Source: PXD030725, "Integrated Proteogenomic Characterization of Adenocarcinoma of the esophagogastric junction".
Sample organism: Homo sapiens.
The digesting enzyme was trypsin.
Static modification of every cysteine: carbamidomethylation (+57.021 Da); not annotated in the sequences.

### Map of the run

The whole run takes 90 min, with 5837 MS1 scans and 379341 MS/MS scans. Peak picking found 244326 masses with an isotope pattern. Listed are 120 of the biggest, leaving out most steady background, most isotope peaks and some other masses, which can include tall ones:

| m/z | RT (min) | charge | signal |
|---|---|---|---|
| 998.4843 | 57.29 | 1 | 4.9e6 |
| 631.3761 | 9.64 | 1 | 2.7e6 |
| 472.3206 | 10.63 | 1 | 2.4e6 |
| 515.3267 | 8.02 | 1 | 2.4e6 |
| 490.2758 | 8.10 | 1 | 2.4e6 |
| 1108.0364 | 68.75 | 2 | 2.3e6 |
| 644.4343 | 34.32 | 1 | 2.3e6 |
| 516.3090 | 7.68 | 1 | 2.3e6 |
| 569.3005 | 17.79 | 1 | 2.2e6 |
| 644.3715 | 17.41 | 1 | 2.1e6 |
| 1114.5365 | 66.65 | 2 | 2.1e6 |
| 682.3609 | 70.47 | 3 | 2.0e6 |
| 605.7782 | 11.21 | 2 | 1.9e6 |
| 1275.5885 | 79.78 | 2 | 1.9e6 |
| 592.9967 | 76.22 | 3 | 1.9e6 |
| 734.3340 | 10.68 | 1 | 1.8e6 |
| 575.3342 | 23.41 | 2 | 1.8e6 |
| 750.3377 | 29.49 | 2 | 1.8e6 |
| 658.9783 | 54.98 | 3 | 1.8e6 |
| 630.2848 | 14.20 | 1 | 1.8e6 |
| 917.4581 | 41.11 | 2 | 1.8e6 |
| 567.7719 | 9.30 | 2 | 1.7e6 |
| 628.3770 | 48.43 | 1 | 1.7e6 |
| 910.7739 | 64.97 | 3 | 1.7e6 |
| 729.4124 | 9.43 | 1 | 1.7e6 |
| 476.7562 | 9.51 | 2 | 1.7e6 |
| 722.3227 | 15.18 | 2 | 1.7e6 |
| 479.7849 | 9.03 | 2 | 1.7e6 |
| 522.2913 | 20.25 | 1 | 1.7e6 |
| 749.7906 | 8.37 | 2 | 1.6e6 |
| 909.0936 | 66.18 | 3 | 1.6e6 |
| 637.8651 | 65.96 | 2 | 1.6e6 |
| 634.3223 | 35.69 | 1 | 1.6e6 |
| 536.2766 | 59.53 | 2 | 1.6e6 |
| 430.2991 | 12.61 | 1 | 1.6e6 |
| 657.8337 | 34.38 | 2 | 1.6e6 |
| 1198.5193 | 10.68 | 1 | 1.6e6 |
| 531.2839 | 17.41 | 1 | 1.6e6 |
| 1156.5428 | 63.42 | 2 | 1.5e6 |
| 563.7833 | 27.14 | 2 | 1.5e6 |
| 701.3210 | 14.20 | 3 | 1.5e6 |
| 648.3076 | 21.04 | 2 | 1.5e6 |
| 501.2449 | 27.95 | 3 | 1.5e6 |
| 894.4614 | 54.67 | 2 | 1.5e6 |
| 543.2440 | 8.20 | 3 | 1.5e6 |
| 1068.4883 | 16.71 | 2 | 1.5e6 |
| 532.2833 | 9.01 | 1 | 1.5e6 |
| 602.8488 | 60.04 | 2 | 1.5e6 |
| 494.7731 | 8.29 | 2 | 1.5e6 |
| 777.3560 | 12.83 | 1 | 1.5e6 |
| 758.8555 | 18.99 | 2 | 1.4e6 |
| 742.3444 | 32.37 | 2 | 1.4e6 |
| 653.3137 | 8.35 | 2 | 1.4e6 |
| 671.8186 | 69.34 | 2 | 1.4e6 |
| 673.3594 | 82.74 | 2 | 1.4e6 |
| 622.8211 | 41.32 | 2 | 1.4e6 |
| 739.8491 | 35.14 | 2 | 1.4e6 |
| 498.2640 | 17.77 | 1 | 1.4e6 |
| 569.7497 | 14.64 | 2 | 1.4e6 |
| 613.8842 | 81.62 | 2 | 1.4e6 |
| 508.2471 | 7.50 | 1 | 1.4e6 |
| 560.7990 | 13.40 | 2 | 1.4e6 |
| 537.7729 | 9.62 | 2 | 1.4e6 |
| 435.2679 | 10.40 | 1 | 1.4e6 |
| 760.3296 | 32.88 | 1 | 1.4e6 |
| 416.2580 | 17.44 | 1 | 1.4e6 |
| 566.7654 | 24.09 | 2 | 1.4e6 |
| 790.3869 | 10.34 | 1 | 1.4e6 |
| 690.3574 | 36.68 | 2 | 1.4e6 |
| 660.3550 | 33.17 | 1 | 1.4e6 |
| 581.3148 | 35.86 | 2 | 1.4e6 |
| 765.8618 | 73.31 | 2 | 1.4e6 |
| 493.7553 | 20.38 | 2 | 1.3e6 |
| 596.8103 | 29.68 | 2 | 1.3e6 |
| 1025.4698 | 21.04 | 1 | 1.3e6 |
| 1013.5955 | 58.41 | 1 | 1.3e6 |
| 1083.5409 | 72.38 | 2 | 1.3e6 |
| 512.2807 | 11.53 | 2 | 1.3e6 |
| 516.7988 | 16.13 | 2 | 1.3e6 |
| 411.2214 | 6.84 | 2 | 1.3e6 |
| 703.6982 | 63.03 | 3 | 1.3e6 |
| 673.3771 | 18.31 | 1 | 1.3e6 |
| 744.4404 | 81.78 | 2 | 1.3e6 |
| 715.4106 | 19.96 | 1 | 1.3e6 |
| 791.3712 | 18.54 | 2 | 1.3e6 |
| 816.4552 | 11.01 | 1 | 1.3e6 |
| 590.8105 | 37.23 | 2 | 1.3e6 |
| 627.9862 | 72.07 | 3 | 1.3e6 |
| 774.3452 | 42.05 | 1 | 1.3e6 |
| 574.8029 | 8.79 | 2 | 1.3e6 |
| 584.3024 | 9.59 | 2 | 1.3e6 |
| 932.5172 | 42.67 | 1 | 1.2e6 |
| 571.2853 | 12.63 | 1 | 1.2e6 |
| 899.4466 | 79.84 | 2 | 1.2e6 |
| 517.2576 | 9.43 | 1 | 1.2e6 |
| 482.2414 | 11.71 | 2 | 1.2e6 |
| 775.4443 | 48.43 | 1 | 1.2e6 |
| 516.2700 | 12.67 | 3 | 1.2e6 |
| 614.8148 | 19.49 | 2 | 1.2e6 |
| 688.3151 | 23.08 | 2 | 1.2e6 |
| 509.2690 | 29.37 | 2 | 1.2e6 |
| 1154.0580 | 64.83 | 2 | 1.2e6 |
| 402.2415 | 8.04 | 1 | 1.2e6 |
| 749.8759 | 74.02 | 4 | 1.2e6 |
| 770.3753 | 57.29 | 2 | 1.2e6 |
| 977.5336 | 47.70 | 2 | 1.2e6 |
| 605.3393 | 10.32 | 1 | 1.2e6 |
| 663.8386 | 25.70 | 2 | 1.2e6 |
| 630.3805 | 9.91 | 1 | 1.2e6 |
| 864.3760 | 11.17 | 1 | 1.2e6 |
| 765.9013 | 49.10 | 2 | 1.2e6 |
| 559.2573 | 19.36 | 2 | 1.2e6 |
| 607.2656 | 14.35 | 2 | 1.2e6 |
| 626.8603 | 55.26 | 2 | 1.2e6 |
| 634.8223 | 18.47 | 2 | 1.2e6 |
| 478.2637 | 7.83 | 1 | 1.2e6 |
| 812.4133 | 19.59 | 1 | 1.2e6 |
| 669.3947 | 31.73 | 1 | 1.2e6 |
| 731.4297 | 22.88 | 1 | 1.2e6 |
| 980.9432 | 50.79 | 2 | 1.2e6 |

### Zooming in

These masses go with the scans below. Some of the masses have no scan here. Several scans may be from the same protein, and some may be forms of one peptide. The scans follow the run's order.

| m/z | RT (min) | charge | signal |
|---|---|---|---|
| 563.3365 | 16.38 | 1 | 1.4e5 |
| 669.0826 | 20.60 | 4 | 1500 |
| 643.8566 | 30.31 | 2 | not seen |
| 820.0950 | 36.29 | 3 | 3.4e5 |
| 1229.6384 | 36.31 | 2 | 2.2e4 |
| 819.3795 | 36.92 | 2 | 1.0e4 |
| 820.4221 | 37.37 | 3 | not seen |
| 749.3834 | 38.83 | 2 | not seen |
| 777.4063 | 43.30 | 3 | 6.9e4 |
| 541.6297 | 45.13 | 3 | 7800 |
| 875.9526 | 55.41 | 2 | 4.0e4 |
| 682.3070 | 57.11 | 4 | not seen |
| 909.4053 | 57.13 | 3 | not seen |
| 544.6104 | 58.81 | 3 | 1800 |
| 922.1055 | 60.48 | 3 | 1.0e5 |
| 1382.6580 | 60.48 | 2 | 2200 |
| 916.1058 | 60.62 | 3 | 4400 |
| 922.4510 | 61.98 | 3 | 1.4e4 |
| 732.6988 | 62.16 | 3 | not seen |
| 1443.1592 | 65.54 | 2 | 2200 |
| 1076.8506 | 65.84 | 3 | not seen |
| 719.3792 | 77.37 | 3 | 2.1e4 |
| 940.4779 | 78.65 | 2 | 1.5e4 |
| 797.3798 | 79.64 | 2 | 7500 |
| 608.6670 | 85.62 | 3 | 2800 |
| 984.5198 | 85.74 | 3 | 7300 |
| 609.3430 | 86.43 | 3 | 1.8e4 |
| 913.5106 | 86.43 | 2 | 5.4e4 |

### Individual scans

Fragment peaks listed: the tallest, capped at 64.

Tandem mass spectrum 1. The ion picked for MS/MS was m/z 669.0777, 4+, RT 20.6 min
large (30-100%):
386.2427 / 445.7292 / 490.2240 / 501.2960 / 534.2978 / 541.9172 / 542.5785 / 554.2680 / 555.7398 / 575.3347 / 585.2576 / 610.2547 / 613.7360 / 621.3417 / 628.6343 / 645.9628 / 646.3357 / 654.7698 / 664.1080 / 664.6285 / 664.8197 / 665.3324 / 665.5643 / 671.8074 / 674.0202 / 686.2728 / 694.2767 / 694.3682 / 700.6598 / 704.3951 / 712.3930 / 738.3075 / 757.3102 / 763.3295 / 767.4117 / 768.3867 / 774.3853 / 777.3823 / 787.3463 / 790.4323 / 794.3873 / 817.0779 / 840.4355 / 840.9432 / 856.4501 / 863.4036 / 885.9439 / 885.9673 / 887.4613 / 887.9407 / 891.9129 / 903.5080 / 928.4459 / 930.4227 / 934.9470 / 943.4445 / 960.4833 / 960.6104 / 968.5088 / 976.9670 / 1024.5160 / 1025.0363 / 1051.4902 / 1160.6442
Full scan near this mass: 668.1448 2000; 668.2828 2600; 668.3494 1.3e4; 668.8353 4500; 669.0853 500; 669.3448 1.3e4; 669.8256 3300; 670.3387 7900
Identified fragments: 575.3347: y5, 790.4323: y7, 903.5080: y8, 712.3930: y12 2+, 840.4355: y14 2+, 968.5088: y16 2+, 774.3853: y20 3+, 817.0779: y21 3+, 610.2547: b6, 738.3075: b7, 541.9172: b14 3+, 628.6343: b16 3+, 767.4117: y13-H2O 2+, 976.9670: b17-H2O 2+, 664.8197: precursor-NH3 4+, 840.9432: y14 2+ 13C
Possible identities:
1. SHQGAEQQQQQHHVFISQVVTEK (confidence 65%)
2. something unlisted (confidence 35%)
From: Protein transport protein Sec31A (SEC31A, O94979), if the peptide is right

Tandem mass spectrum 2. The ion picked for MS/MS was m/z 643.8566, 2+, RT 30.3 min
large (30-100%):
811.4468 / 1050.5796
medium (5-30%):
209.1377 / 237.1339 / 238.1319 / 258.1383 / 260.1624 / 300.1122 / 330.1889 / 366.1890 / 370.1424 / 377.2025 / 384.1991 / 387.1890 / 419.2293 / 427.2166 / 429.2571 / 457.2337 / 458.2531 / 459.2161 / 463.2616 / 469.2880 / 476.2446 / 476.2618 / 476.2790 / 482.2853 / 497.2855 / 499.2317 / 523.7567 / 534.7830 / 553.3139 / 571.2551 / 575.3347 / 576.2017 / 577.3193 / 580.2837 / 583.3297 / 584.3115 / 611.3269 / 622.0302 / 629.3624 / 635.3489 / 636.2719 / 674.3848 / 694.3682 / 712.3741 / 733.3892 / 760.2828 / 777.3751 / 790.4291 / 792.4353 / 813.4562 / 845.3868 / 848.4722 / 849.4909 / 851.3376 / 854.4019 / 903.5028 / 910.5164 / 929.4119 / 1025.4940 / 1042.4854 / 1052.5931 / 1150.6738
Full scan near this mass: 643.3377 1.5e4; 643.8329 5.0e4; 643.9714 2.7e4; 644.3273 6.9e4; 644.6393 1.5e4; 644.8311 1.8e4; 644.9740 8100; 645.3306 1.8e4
Identified fragments: 377.2025: y3, 476.2790: y4, 575.3347: y5, 790.4291: y7, 903.5028: y8, 1050.5796: y9, 237.1339: b2, 384.1991: b3, 497.2855: b4, 584.3115: b5, 712.3741: b6, 811.4468: b7, 910.5164: b8, 458.2531: y4-H2O, 366.1890: b3-H2O, 694.3682: b6-H2O, 209.1377: a2, 469.2880: a4, 635.3489: precursor-NH3 2+
Possible identities:
1. HVFISQVVTEK (confidence 99%)
From: Protein transport protein Sec31A (SEC31A, O94979)

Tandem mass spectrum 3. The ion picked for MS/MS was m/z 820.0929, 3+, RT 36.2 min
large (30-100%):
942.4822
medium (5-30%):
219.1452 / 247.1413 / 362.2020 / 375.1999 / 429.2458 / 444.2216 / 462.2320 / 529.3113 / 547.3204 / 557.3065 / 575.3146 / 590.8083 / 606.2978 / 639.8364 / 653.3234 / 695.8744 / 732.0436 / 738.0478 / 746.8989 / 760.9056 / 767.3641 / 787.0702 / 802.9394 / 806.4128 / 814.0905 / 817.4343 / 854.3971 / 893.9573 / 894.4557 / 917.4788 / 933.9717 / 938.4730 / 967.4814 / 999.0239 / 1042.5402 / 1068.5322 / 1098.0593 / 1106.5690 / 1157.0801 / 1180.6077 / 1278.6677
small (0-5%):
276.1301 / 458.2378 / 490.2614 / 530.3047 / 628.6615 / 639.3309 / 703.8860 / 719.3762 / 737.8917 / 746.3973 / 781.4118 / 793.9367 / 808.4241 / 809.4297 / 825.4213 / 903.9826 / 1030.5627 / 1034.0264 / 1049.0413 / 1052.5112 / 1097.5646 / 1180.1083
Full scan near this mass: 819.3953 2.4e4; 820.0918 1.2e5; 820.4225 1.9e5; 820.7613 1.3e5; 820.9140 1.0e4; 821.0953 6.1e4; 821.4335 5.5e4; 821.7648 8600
Identified fragments: 362.2020: y3, 490.2614: y4, 653.3234: y5, 767.3641: y6, 854.3971: y7, 967.4814: y8, 1068.5322: y9, 1278.6677: y11, 639.8364: y11 2+, 703.8860: y12 2+, 760.9056: y13 2+, 825.4213: y14 2+, 893.9573: y15 2+, 942.4822: y16 2+, 999.0239: y17 2+, 1042.5402: y18 2+, 1106.5690: y19 2+, 738.0478: y19 3+, 1180.1083: y20 2+, 787.0702: y20 3+, 247.1413: b2, 375.1999: b3, 462.2320: b4, 575.3146: b5, 809.4297: b7, 938.4730: b8, 1052.5112: b9, 1180.6077: b10, 590.8083: b10 2+, 639.3309: b11 2+, 695.8744: b12 2+, 746.3973: b13 2+, 802.9394: b14 2+, 1049.0413: b18 2+, 933.9717: y16-NH3 2+, 1034.0264: y18-NH3 2+, 1097.5646: y19-H2O 2+, 1098.0593: y19-NH3 2+, 444.2216: b4-H2O, 557.3065: b5-H2O, 737.8917: b13-NH3 2+, 793.9367: b14-H2O 2+, 219.1452: a2, 547.3204: a5, 814.0905: precursor-H2O 3+, 606.2978: int. PHENK, 746.8989: b13 2+ 13C, 894.4557: y15 2+ 13C
Possible identities:
1. VFQSLPHENKPLTLSNYQTNK (confidence 99%)
From: Cystatin-B (CSTB, P04080)

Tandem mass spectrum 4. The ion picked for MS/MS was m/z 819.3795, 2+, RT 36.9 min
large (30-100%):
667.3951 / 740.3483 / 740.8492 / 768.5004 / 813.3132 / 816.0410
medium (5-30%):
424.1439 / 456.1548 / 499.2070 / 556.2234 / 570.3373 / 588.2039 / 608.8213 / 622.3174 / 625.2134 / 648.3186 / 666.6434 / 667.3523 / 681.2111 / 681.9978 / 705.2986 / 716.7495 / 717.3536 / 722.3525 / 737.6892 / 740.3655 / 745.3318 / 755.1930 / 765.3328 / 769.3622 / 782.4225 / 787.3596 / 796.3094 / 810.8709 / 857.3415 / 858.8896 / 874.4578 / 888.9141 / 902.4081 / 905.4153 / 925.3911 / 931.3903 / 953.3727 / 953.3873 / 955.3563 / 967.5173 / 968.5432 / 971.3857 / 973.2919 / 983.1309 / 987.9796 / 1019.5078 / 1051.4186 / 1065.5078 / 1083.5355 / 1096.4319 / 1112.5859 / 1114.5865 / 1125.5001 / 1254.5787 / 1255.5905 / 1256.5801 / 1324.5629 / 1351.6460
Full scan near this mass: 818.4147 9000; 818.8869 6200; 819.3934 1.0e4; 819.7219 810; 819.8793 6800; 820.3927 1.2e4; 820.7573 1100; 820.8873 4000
Identified fragments: 570.3373: y5, 667.3951: y6, 782.4225: y7, 1254.5787: y11, 740.3483: y13 2+, 499.2070: b5, 971.3857: b9, 1065.5078: y9-NH3, 953.3727: b9-H2O, 1051.4186: b10-NH3, 810.8709: precursor-NH3 2+, 1255.5905: y11 13C
Possible identities:
1. TGPQN(deam)GWNDPPALNR (confidence 70%)
2. TGPQNGWN(deam)DPPALNR (confidence 10%)
3. something unlisted (confidence 20%)
From: Protein transport protein Sec31A (SEC31A, O94979), if the peptide is right

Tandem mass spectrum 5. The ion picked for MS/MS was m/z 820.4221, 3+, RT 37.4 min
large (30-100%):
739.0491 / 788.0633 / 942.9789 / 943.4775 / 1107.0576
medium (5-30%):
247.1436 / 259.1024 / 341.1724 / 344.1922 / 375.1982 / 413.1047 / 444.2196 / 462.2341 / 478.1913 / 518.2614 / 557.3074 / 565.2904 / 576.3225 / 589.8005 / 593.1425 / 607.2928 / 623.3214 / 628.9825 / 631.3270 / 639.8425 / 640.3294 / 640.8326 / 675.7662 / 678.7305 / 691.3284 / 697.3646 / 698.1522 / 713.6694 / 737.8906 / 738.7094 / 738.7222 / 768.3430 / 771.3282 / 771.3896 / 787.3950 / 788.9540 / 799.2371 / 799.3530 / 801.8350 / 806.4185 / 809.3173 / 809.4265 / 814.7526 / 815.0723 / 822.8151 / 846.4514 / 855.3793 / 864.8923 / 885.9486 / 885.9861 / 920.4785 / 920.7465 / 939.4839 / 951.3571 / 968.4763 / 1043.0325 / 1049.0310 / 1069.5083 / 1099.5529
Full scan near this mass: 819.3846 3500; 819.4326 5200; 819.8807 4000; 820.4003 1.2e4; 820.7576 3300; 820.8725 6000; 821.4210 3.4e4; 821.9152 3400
Relative to scan 3, this peptide measures about 0.99 Da heavier. Recurring here: scan 3's b2, b3, b4, b7 and b18 2+. Shifted by that mass, divided by the ion's charge: that scan's y6 to 768.3430, y7 to 855.3793, y8 to 968.4763, y9 to 1069.5083, y11 2+ to 640.3294.
Identified fragments: 768.3430: y6, 855.3793: y7, 968.4763: y8, 1069.5083: y9, 640.3294: y11 2+, 942.9789: y16 2+, 1043.0325: y18 2+, 1107.0576: y19 2+, 787.3950: y20 3+, 247.1436: b2, 375.1982: b3, 462.2341: b4, 809.4265: b7, 846.4514: b15 2+, 1049.0310: b18 2+, 1099.5529: b19 2+, 631.3270: y11-H2O 2+, 885.9486: y15-NH3 2+, 444.2196: b4-H2O, 557.3074: b5-H2O, 920.4785: b8-H2O, 737.8906: b13-NH3 2+, 814.7526: precursor-NH3 3+
Possible identities:
1. VFQSLPHENKPLTLSNYQTN(deam)K (confidence 75%)
2. VFQSLPHENKPLTLSN(deam)YQTNK (confidence 15%)
3. VFQSLPHENKPLTLSNYQ(deam)TNK (confidence 5%)
From: Cystatin-B (CSTB, P04080)

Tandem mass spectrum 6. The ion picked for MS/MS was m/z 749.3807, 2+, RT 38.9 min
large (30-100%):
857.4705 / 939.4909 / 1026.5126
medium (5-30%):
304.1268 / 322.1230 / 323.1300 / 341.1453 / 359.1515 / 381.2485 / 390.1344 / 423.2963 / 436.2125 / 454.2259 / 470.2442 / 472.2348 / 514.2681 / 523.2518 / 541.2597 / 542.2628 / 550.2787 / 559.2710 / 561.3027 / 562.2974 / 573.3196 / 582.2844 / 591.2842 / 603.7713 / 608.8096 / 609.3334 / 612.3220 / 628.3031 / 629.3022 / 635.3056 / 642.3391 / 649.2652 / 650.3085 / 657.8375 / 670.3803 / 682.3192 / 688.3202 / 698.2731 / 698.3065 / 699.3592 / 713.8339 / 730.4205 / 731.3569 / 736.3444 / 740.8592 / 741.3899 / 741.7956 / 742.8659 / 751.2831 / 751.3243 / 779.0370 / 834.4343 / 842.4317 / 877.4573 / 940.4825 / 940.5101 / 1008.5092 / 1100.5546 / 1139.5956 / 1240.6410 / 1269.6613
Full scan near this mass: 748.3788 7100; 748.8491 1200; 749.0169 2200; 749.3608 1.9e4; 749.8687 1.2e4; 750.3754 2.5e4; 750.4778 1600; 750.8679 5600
Identified fragments: 628.3031: y6, 741.3899: y7, 842.4317: y8, 939.4909: y9, 470.2442: y9 2+, 1026.5126: y10, 1139.5956: y11, 1240.6410: y12, 359.1515: b3, 472.2348: b4, 559.2710: b5, 1008.5092: y10-H2O, 561.3027: y11-H2O 2+, 612.3220: y12-NH3 2+, 341.1453: b3-H2O, 454.2259: b4-H2O, 541.2597: b5-H2O, 740.8592: precursor-NH3 2+
Possible identities:
1. EQTLSPTITSGLHN (confidence 99%)
From: Protein transport protein Sec31A (SEC31A, O94979)

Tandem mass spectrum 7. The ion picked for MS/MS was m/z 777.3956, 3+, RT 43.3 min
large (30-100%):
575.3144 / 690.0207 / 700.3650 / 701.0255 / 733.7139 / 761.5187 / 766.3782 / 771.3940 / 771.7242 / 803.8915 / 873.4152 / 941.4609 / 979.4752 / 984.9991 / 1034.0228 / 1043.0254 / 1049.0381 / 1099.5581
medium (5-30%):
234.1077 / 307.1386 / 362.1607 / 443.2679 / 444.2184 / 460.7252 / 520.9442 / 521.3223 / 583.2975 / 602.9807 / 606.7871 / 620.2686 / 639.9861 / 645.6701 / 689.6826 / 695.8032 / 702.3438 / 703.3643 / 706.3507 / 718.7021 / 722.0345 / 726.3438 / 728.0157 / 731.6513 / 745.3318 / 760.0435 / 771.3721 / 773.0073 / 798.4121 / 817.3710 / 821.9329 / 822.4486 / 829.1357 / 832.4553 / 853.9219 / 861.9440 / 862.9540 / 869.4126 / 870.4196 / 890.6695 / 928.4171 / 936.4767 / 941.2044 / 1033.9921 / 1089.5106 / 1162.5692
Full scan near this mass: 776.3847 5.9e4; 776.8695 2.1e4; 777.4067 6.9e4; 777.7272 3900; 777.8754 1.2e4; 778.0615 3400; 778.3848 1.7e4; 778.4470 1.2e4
Identified fragments: 234.1077: y2, 362.1607: y3, 575.3144: b5, 984.9991: b17 2+, 1049.0381: b18 2+, 1099.5581: b19 2+, 869.4126: y15-H2O 2+, 1034.0228: y18-NH3 2+, 444.2184: b4-H2O, 460.7252: b8-H2O 2+, 1162.5692: b10-H2O, 771.3940: precursor-H2O 3+, 771.7242: precursor-NH3 3+
Possible identities:
1. VFQSLPHENKPLTLSNYQTN (confidence 30%)
2. something unlisted (confidence 70%)
From: Cystatin-B (CSTB, P04080), if the peptide is right

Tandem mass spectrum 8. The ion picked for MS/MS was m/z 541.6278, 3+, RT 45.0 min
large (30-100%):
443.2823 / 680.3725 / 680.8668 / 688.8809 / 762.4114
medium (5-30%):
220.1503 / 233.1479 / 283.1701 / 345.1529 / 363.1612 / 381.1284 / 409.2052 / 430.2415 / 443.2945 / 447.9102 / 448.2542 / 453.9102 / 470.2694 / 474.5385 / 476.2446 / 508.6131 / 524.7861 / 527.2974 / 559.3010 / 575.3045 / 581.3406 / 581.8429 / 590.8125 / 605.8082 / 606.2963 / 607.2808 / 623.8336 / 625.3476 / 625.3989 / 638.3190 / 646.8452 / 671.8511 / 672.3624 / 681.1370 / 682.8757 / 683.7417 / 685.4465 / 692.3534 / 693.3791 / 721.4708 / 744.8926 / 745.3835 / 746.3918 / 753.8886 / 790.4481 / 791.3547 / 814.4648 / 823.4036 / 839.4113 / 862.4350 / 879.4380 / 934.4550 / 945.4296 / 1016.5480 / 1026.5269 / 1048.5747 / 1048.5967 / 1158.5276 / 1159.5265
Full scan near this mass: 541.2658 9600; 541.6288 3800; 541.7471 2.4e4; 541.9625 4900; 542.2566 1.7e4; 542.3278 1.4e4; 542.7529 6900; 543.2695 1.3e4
Compared with scan 3, the neutral mass is about 835.40 Da lighter. The peaks in common include that scan's b10 2+ and b13 2+. Shifted by that mass, divided by the ion's charge: scan 3's y11 to 443.2823 (y4 here), y16 2+ to 524.7861 (y9 2+ here), y17 2+ to 581.3406 (y10 2+ here), y19 2+ to 688.8809 (y12 2+ here), y20 2+ to 762.4114 (y13 2+ here).
Identified fragments: 233.1479: y2, 443.2823: y4, 814.4648: y7, 1048.5747: y9, 524.7861: y9 2+, 581.3406: y10 2+, 688.8809: y12 2+, 762.4114: y13 2+, 508.6131: y13 3+, 672.3624: b6, 590.8125: b10 2+, 746.3918: b13 2+, 680.3725: y12-NH3 2+, 753.8886: y13-NH3 2+, 476.2446: int. FQSL, 606.2963: int. PHENK, 581.8429: y10 2+ 13C
Possible identities:
1. VFQSLPHENKPLTL (confidence 99%)
From: Cystatin-B (CSTB, P04080)

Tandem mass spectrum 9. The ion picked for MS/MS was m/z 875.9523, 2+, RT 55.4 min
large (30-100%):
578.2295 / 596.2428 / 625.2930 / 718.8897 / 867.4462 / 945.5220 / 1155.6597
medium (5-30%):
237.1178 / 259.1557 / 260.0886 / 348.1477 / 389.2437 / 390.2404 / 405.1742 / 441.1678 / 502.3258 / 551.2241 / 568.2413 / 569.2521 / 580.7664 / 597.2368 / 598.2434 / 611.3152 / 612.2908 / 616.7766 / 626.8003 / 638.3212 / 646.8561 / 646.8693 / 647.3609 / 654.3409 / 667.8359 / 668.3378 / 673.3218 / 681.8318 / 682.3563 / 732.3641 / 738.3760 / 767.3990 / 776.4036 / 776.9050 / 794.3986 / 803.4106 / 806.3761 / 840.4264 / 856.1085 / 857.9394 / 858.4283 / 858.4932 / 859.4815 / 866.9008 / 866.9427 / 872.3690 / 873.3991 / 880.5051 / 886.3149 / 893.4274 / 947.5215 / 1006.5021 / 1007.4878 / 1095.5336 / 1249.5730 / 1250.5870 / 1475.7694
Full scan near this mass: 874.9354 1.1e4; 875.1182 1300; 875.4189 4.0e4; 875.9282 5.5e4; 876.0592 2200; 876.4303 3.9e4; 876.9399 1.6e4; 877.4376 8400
Identified fragments: 389.2437: y3, 502.3258: y4, 858.4932: y7, 945.5220: y8, 1155.6597: y10, 646.8693: y11 2+, 718.8897: y13 2+, 776.4036: y14 2+, 840.4264: y15 2+, 596.2428: b6, 806.3761: b8, 893.4274: b9, 1006.5021: b10, 1249.5730: b12, 625.2930: b12 2+, 681.8318: b13 2+, 1475.7694: b14, 738.3760: b14 2+, 767.3990: y14-H2O 2+, 441.1678: b5-H2O, 578.2295: b6-H2O, 616.7766: b12-NH3 2+, 673.3218: b13-NH3 2+, 794.3986: b15-NH3 2+, 866.9427: precursor-H2O 2+, 867.4462: precursor-NH3 2+, 260.0886: int. DGS, 654.3409: int. PLSLQD, 776.9050: y14 2+ 13C, 1250.5870: b12 13C
Possible identities:
1. AQDGSHPLSLQDLIEK (confidence 99%)
From: Protein transport protein Sec31A (SEC31A, O94979)

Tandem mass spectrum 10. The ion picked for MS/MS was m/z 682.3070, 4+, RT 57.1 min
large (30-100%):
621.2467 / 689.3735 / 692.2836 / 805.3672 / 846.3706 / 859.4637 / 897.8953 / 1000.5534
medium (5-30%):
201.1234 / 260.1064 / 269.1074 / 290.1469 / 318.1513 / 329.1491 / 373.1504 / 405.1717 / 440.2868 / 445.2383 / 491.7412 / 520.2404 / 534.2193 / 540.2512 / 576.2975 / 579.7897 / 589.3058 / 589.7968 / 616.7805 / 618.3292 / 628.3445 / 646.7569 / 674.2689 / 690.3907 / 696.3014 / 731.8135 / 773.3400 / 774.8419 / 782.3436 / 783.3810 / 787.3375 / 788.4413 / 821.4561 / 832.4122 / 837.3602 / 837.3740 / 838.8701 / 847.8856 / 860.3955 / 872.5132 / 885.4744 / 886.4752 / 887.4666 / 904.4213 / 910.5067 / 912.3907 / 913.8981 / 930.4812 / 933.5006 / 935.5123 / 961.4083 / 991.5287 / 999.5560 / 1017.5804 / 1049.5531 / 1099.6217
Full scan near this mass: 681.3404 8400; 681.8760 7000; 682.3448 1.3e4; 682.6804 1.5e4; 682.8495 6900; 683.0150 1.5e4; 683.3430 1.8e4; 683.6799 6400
Identified fragments: 290.1469: y2, 405.1717: y3, 534.2193: y4, 621.2467: y5, 692.2836: y6, 805.3672: y7, 904.4213: y8, 269.1074: b2, 646.7569: b11 2+, 696.3014: b12 2+, 731.8135: b13 2+, 782.3436: b14 2+, 846.3706: b15 2+, 674.2689: y6-H2O, 773.3400: b14-H2O 2+, 837.3740: b15-H2O 2+
Possible identities:
1. MHCSGLAWHPDVATQMVLASEDDR (confidence 99%)
From: Protein transport protein Sec31A (SEC31A, O94979)

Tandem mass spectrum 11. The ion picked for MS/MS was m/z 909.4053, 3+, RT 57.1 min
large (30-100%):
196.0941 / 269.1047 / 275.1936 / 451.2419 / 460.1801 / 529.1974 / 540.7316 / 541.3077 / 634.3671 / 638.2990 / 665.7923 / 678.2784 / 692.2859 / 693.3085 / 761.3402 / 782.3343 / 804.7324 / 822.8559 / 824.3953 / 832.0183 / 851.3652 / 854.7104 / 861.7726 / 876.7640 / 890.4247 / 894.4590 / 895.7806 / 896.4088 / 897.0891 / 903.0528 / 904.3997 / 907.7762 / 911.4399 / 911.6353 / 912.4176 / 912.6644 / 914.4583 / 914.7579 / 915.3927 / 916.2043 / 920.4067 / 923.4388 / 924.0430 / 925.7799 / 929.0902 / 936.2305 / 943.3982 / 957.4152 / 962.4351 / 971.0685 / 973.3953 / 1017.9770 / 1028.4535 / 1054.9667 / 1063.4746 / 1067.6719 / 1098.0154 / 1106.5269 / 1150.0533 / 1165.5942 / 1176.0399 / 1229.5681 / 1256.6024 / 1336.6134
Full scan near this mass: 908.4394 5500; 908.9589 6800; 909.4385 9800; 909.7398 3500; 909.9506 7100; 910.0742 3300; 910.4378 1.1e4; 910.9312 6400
Identified fragments: 692.2859: y6, 1229.5681: y22 2+, 269.1047: b2, 943.3982: b8, 540.7316: b9 2+, 1017.9770: b18 2+
Possible identities:
1. MHCSGLAWHPDVATQMVLASEDDR (confidence 60%)
2. something unlisted (confidence 40%)
From: Protein transport protein Sec31A (SEC31A, O94979), if the peptide is right

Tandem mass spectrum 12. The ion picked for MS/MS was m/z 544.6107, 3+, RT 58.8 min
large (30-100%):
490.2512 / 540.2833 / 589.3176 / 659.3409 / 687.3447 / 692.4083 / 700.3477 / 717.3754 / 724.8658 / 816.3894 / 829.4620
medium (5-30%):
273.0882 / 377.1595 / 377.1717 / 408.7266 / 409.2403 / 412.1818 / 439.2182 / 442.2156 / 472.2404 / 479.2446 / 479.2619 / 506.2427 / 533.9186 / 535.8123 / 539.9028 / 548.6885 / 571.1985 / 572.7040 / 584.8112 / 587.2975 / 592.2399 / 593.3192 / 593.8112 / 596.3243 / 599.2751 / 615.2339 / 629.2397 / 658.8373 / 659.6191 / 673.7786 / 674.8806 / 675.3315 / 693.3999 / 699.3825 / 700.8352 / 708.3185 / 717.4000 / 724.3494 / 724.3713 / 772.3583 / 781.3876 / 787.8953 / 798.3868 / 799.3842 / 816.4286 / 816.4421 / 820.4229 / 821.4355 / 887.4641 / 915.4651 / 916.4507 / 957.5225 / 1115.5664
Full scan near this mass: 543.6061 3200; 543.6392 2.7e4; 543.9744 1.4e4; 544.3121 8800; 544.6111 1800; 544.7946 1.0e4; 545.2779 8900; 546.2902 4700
Identified fragments: 377.1717: y3, 490.2512: y4, 589.3176: y5, 717.3754: y6, 816.4421: y7, 408.7266: y7 2+, 540.2833: b4, 687.3447: b5, 816.3894: b6, 915.4651: b7, 472.2404: y4-H2O, 700.3477: y6-NH3, 798.3868: b6-H2O, 887.4641: a7, 799.3842: b6-H2O 13C
Possible identities:
1. KYFTFEVQVLDDK (confidence 99%)
From: Cilia- and flagella-associated protein 20 (CFAP20, Q9Y6A4)

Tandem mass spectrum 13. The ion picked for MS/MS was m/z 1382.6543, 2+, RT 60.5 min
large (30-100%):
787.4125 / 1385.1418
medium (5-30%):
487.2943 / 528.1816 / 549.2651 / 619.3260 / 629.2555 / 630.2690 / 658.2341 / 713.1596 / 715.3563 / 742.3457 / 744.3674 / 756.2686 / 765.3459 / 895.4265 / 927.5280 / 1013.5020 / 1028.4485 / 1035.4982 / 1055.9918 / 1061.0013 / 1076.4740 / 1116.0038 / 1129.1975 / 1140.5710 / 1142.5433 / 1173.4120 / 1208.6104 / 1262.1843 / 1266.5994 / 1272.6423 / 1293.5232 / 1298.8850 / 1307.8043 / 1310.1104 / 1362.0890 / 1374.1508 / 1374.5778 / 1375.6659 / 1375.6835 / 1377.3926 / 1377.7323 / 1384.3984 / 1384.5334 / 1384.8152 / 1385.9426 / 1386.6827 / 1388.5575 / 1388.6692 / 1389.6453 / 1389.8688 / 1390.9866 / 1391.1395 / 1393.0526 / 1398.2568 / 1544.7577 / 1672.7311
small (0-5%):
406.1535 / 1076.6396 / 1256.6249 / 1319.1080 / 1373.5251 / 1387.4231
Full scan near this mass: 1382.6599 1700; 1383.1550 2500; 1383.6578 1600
Identified fragments: 619.3260: y5, 787.4125: y7, 629.2555: b5, 742.3457: b6, 1013.5020: b9, 1142.5433: b10, 1256.6249: y22-H2O 2+, 1374.1508: precursor-NH3 2+
Possible identities:
1. AYHEQLTVAEITNACFEPANQMVK (confidence 90%)
From: Tubulin alpha-1C chain (TUBA1C, Q9BQE3)

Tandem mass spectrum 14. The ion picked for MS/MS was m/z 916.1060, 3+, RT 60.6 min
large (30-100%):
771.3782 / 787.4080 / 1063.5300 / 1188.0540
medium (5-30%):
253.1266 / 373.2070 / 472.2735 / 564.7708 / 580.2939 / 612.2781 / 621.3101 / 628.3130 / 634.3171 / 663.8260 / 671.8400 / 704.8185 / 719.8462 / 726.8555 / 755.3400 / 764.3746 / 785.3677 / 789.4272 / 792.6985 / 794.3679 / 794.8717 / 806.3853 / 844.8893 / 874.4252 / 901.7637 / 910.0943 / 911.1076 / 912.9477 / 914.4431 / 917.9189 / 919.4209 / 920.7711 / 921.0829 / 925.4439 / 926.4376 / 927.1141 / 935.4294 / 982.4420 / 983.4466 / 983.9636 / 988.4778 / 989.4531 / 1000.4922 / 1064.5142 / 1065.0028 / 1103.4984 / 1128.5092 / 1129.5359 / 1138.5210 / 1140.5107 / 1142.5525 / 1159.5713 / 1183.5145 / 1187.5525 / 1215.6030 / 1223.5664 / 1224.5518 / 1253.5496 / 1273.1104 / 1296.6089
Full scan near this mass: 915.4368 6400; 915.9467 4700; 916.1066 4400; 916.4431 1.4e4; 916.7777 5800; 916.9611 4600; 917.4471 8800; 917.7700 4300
Identified fragments: 787.4080: y7, 1063.5300: y9, 1223.5664: y10, 612.2781: y10 2+, 704.8185: y12 2+, 1188.0540: y21 2+, 1142.5525: b10, 628.3130: b11 2+, 726.8555: b13 2+, 1064.5142: b19 2+, 794.3679: y14-NH3 2+, 925.4439: b8-NH3, 910.0943: precursor-H2O 3+, 794.8717: y14-NH3 2+ 13C
Possible identities:
1. AYHEQLTVAEIT(-h2o)NACFEPANQMVK (confidence 40%)
2. something unlisted (confidence 60%)
From: Tubulin alpha-1C chain (TUBA1C, Q9BQE3), if the peptide is right

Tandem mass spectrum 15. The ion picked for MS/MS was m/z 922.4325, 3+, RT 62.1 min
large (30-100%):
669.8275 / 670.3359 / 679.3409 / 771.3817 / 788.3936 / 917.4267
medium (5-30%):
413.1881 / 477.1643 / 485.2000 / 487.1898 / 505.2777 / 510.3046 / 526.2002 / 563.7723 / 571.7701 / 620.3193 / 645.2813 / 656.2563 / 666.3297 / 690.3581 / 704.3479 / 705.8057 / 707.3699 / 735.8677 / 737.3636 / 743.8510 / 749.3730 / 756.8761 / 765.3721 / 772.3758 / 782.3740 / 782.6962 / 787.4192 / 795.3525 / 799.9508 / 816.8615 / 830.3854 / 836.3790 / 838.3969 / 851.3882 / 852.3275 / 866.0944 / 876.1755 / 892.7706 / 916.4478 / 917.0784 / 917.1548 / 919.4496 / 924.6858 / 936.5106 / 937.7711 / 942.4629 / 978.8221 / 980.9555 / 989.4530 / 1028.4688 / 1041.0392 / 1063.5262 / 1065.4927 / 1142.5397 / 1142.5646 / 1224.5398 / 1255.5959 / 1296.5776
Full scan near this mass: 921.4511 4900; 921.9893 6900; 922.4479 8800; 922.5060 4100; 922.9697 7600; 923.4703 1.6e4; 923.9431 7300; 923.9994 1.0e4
Identified fragments: -
Possible identities: not identified

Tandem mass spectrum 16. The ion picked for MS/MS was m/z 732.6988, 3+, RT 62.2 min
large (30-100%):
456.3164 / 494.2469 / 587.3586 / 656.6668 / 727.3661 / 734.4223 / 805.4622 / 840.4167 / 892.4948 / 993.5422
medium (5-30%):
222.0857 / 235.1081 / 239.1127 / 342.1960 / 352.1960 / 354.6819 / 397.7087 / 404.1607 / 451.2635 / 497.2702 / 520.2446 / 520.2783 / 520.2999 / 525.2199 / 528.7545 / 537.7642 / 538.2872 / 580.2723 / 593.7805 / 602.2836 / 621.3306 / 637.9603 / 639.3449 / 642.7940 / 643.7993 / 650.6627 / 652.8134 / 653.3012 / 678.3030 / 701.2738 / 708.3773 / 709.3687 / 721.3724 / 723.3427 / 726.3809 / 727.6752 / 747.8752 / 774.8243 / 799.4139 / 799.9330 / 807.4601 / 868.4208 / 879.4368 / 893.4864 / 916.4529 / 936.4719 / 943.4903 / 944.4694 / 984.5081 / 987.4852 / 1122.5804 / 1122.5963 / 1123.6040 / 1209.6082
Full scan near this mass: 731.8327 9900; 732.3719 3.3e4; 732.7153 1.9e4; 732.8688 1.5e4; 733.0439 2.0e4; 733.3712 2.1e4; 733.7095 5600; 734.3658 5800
Identified fragments: 456.3164: y4, 587.3586: y5, 734.4223: y6, 805.4622: y7, 892.4948: y8, 993.5422: y9, 497.2702: y9 2+, 1122.5804: y10, 1209.6082: y11, 239.1127: b2, 352.1960: b3, 451.2635: b4, 639.3449: b6, 726.3809: b7, 840.4167: b8, 987.4852: b9, 494.2469: b9 2+, 537.7642: b10 2+, 602.2836: b11 2+, 652.8134: b12 2+, 621.3306: b6-H2O, 354.6819: b7-H2O 2+, 528.7545: b10-H2O 2+, 643.7993: b12-H2O 2+, 235.1081: int. FS
Possible identities:
1. THIVSTSNFSETSAFMPVLK (confidence 99%)
From: Protein transport protein Sec31A (SEC31A, O94979)

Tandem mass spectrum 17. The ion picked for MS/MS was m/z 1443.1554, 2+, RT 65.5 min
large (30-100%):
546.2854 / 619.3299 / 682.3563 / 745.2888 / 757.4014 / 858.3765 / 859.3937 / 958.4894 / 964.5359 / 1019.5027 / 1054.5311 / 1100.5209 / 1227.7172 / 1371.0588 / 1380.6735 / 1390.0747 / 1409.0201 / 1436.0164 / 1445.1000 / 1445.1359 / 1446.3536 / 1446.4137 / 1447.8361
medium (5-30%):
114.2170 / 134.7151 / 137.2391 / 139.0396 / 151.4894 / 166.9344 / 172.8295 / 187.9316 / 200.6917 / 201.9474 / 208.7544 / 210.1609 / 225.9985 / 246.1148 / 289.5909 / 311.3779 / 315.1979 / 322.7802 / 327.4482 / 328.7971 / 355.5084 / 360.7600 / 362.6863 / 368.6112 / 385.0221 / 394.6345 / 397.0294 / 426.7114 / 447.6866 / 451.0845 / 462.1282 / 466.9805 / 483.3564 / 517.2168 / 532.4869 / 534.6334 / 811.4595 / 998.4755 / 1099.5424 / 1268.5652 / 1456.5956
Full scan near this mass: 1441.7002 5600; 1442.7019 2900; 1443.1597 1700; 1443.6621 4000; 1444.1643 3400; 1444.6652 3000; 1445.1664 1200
Identified fragments: 546.2854: y5, 745.2888: b7, 858.3765: b8, 1099.5424: b10
Possible identities:
1. LENEGDSLLQTQACLCYICAGNVEK (confidence 60%)
2. something unlisted (confidence 40%)
From: Protein transport protein Sec31A (SEC31A, O94979), if the peptide is right

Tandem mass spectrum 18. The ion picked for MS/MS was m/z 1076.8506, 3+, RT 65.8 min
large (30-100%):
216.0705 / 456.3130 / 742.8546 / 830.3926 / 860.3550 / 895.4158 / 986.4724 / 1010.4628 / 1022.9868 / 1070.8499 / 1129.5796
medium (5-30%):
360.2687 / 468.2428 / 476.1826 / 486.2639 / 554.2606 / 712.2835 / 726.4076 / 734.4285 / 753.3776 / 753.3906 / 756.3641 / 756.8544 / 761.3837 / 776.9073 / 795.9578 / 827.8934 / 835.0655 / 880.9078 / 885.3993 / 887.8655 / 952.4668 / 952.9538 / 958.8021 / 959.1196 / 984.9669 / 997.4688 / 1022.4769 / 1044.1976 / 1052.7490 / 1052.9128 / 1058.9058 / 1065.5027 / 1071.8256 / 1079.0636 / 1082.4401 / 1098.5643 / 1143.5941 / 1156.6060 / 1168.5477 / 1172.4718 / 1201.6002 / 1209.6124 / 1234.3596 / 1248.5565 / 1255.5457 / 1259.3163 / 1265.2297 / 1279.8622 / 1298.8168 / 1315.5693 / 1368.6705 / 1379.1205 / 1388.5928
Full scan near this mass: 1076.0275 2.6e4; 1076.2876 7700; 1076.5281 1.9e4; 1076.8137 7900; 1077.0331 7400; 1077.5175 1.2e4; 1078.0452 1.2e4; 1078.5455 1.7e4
Relative to scan 16, the neutral mass is about 1032.46 Da heavier. The peaks in common include scan 16's y4, y6 and y11. Shifted by that mass, divided by the ion's charge: scan 16's b9 2+ to 1010.4628 (b18 2+ here).
Identified fragments: 456.3130: y4, 734.4285: y6, 1209.6124: y11, 1098.5643: y20 2+, 1010.4628: b18 2+, 476.1826: b4-H2O, 827.8934: b15-NH3 2+, 1070.8499: precursor-H2O 3+
Possible identities:
1. NYSEGLTMHTHIVSTSNFSETSAFMPVLK (confidence 60%)
2. something unlisted (confidence 40%)
From: Protein transport protein Sec31A (SEC31A, O94979), if the peptide is right

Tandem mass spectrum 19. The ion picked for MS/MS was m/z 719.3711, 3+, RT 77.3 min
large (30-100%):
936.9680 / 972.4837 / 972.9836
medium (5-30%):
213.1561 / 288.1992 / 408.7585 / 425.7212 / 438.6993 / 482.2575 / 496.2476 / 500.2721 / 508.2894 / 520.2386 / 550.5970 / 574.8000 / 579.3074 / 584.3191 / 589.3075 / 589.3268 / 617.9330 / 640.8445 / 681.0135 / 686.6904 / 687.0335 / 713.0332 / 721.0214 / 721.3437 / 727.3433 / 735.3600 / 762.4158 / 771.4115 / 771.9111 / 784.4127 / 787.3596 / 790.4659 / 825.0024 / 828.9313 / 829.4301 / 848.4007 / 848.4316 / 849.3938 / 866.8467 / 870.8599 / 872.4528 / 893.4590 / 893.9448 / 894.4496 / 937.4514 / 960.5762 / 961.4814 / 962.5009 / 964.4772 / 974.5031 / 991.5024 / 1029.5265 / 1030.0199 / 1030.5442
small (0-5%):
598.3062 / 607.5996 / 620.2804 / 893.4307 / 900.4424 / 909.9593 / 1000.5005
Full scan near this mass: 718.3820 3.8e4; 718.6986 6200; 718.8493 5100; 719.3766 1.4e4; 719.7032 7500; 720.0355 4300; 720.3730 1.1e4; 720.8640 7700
Identified fragments: 288.1992: y2, 589.3075: y4, 848.4007: y6, 961.4814: y7, 579.3074: y9 2+, 771.4115: y12 2+, 828.9313: y13 2+, 893.4590: y14 2+, 936.9680: y15 2+, 972.4837: y16 2+, 213.1561: b2, 500.2721: b5, 784.4127: b14 2+, 991.5024: b17 2+, 762.4158: y12-H2O 2+, 482.2575: b5-H2O, 771.9111: y12 2+ 13C, 972.9836: y16 2+ 13C
Possible identities:
1. VLASEDDRLPVIQMWDLR (confidence 99%)
From: Protein transport protein Sec31A (SEC31A, O94979)

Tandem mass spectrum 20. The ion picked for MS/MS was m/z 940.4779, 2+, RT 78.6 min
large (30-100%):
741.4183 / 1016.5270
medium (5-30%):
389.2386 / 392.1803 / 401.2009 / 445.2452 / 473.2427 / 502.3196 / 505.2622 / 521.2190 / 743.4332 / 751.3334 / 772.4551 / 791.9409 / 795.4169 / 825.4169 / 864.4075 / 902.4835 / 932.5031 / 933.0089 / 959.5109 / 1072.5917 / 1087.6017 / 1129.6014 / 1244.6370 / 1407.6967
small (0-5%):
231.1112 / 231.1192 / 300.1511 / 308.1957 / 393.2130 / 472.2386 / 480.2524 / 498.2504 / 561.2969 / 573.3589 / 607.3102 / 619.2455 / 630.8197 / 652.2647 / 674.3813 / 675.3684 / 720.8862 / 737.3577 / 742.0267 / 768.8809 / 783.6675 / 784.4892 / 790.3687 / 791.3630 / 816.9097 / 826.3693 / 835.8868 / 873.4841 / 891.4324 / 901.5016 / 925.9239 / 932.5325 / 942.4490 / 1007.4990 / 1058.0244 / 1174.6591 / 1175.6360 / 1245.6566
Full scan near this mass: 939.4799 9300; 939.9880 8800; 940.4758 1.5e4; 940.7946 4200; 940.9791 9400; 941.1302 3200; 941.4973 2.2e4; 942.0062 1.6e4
Identified fragments: 389.2386: y3, 502.3196: y4, 573.3589: y5, 772.4551: y7, 901.5016: y8, 1016.5270: y9, 1129.6014: y10, 1244.6370: y11, 1407.6967: y12, 768.8809: y13 2+, 825.4169: y14 2+, 231.1192: b2, 473.2427: b4, 751.3334: b6, 864.4075: b7, 816.9097: y14-NH3 2+, 445.2452: a4, 392.1803: int. YDI
Possible identities:
1. VMLEYDIDEAQALLEK (confidence 99%)
From: Prefoldin subunit 3 (VBP1, P61758)

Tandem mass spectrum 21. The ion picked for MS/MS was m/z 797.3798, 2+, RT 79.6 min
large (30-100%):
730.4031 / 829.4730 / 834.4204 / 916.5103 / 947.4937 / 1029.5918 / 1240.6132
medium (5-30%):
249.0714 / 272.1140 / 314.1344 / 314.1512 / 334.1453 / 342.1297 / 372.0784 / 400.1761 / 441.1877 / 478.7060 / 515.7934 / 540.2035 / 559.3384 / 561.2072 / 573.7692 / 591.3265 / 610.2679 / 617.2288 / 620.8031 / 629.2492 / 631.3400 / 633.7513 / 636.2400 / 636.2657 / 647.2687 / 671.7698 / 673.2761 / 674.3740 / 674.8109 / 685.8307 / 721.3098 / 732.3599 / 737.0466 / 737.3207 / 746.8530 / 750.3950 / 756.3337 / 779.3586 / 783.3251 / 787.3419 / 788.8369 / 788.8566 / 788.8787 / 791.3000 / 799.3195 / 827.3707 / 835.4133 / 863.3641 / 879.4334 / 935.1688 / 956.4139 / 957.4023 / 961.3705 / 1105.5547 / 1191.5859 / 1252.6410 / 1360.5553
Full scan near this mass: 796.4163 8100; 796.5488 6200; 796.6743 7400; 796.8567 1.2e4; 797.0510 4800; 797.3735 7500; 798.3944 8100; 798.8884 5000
Identified fragments: 674.3740: y6, 834.4204: y7, 947.4937: y8, 1105.5547: y10, 1252.6410: y11, 342.1297: b3, 647.2687: b6, 629.2492: b6-H2O, 314.1344: a3, 788.8787: precursor-NH3 2+
Possible identities:
1. PDEFSALCDLLGTR (confidence 85%)
2. something unlisted (confidence 15%)
From: Protein transport protein Sec31A (SEC31A, O94979)

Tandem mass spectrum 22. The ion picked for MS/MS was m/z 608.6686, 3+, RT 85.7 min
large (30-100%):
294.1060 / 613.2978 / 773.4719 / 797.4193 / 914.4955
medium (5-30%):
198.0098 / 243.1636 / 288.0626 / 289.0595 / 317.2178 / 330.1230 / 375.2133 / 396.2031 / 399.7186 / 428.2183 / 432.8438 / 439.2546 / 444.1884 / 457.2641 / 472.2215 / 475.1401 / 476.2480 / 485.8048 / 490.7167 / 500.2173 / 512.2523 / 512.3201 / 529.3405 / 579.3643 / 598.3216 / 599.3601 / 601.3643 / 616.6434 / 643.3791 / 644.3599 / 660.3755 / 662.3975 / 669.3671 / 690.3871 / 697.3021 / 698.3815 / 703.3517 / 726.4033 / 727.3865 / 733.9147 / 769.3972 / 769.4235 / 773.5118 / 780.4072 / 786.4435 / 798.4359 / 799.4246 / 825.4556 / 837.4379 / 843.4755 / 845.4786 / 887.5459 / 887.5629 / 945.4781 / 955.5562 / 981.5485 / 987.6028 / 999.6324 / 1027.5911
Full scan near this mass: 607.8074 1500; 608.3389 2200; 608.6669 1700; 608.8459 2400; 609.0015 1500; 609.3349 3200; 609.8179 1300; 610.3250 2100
Identified fragments: 601.3643: y5, 786.4435: y7, 843.4755: y8, 914.4955: y9, 1027.5911: y10, 500.2173: b5, 613.2978: b6, 797.4193: b8, 981.5485: b10, 769.4235: y7-NH3, 825.4556: y8-H2O, 472.2215: a5
Possible identities:
1. M(ox)AD(-h2o)AIILAIAGGQELLAR (confidence 35%)
2. something unlisted (confidence 65%)
From: Protein transport protein Sec31A (SEC31A, O94979), if the peptide is right

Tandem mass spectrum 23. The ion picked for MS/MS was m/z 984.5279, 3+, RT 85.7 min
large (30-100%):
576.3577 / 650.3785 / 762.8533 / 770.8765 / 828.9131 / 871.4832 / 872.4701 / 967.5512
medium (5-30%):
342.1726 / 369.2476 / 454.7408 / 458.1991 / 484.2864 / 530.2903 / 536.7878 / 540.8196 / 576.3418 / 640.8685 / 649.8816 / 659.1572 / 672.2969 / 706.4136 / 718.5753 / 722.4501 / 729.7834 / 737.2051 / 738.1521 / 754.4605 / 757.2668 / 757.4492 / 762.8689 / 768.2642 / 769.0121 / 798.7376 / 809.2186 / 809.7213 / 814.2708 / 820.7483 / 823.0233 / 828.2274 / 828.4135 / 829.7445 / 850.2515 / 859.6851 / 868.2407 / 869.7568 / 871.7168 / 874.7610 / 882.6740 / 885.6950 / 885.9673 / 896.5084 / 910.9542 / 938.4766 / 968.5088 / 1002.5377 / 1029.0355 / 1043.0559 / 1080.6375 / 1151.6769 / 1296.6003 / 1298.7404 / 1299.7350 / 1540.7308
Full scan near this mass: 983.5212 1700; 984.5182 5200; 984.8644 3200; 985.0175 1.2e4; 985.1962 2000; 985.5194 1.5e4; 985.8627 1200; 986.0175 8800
Identified fragments: 871.4832: y7, 1540.7308: y13, 770.8765: y13 2+, 369.2476: b4, 896.5084: b10, 967.5512: b11, 1080.6375: b12, 1151.6769: b13, 1298.7404: b14, 458.1991: int. NTNQ, 1299.7350: b14 13C
Possible identities:
1. LLAAQGSIAAALAFLPDNTNQPNIMQLR (confidence 90%)
From: Protein transport protein Sec31A (SEC31A, O94979)

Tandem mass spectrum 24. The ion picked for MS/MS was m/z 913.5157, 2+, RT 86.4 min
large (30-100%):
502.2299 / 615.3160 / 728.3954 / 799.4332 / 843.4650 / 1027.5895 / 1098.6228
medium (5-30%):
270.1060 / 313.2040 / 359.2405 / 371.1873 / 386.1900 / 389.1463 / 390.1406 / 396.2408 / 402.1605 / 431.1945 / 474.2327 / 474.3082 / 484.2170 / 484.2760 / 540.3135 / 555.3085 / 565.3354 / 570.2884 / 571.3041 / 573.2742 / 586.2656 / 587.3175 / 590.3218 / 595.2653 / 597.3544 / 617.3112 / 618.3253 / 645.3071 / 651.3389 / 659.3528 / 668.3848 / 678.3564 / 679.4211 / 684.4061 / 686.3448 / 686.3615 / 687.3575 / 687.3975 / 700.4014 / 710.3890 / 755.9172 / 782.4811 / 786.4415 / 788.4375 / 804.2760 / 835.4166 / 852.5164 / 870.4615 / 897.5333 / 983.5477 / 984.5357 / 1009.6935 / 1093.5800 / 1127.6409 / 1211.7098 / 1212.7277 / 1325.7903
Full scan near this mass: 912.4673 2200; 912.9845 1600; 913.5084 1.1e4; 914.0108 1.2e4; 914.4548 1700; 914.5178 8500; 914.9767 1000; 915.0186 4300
Identified fragments: 359.2405: y3, 786.4415: y7, 843.4650: y8, 1027.5895: y10, 1098.6228: y11, 1211.7098: y12, 389.1463: b4, 502.2299: b5, 615.3160: b6, 728.3954: b7, 799.4332: b8, 983.5477: b10, 597.3544: y12-H2O 2+, 484.2170: b5-H2O, 710.3890: b7-H2O, 474.2327: a5, 587.3175: a6, 700.4014: a7, 484.2760: int. QELL
Possible identities:
1. MADAIILAIAGGQELLAR (confidence 90%)
From: Protein transport protein Sec31A (SEC31A, O94979)

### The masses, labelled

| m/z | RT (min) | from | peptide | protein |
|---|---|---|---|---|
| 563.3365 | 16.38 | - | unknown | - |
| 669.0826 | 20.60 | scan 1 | SHQGAEQQQQQHHVFISQVVTEK (uncertain) | SEC31A, if the peptide is right |
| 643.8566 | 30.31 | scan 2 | HVFISQVVTEK | SEC31A |
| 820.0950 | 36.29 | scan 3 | VFQSLPHENKPLTLSNYQTNK | CSTB |
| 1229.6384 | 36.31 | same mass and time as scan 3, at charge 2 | VFQSLPHENKPLTLSNYQTNK | CSTB |
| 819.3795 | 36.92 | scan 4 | TGPQN(deam)GWNDPPALNR (uncertain) | SEC31A, if the peptide is right |
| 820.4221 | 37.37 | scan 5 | VFQSLPHENKPLTLSNYQTN(deam)K (site uncertain) | CSTB |
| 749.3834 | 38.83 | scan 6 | EQTLSPTITSGLHN | SEC31A |
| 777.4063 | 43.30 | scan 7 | VFQSLPHENKPLTLSNYQTN (only a guess) | CSTB, if the peptide is right |
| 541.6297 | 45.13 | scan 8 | VFQSLPHENKPLTL | CSTB |
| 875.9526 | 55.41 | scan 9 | AQDGSHPLSLQDLIEK | SEC31A |
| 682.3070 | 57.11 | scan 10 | MHCSGLAWHPDVATQMVLASEDDR | SEC31A |
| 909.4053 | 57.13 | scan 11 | MHCSGLAWHPDVATQMVLASEDDR (uncertain) | SEC31A, if the peptide is right |
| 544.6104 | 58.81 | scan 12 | KYFTFEVQVLDDK | CFAP20 |
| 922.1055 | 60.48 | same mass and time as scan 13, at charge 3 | AYHEQLTVAEITNACFEPANQMVK | TUBA1C |
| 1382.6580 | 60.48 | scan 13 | AYHEQLTVAEITNACFEPANQMVK | TUBA1C |
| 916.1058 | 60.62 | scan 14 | AYHEQLTVAEIT(-h2o)NACFEPANQMVK (only a guess) | TUBA1C, if the peptide is right |
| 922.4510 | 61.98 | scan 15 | unknown | - |
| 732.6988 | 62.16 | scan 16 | THIVSTSNFSETSAFMPVLK | SEC31A |
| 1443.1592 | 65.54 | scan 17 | LENEGDSLLQTQACLCYICAGNVEK (uncertain) | SEC31A, if the peptide is right |
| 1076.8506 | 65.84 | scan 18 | NYSEGLTMHTHIVSTSNFSETSAFMPVLK (uncertain) | SEC31A, if the peptide is right |
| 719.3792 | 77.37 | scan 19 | VLASEDDRLPVIQMWDLR | SEC31A |
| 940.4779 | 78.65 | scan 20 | VMLEYDIDEAQALLEK | VBP1 |
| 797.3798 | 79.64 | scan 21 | PDEFSALCDLLGTR | SEC31A |
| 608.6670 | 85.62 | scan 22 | M(ox)AD(-h2o)AIILAIAGGQELLAR (only a guess) | SEC31A, if the peptide is right |
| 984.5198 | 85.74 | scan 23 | LLAAQGSIAAALAFLPDNTNQPNIMQLR | SEC31A |
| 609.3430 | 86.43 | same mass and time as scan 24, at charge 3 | MADAIILAIAGGQELLAR | SEC31A |
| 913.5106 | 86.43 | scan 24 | MADAIILAIAGGQELLAR | SEC31A |

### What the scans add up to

- Scans 2, 6, 9, 10, 16, 19, 21, 23 and 24: 9 peptides of Protein transport protein Sec31A (SEC31A, O94979). These scans cover residues 214-247, 426-436, 595-612, 662-675, 708-723, 756-783, 1159-1172 and 1190-1209 of its 1220 residues. Scans 1, 4, 11, 17, 18 and 22 may belong here too.
- Scans 3, 5 and 8: 2 peptides of Cystatin-B (CSTB, P04080). These scans cover residues 69-89 of its 98 residues. Scan 7 may belong here too.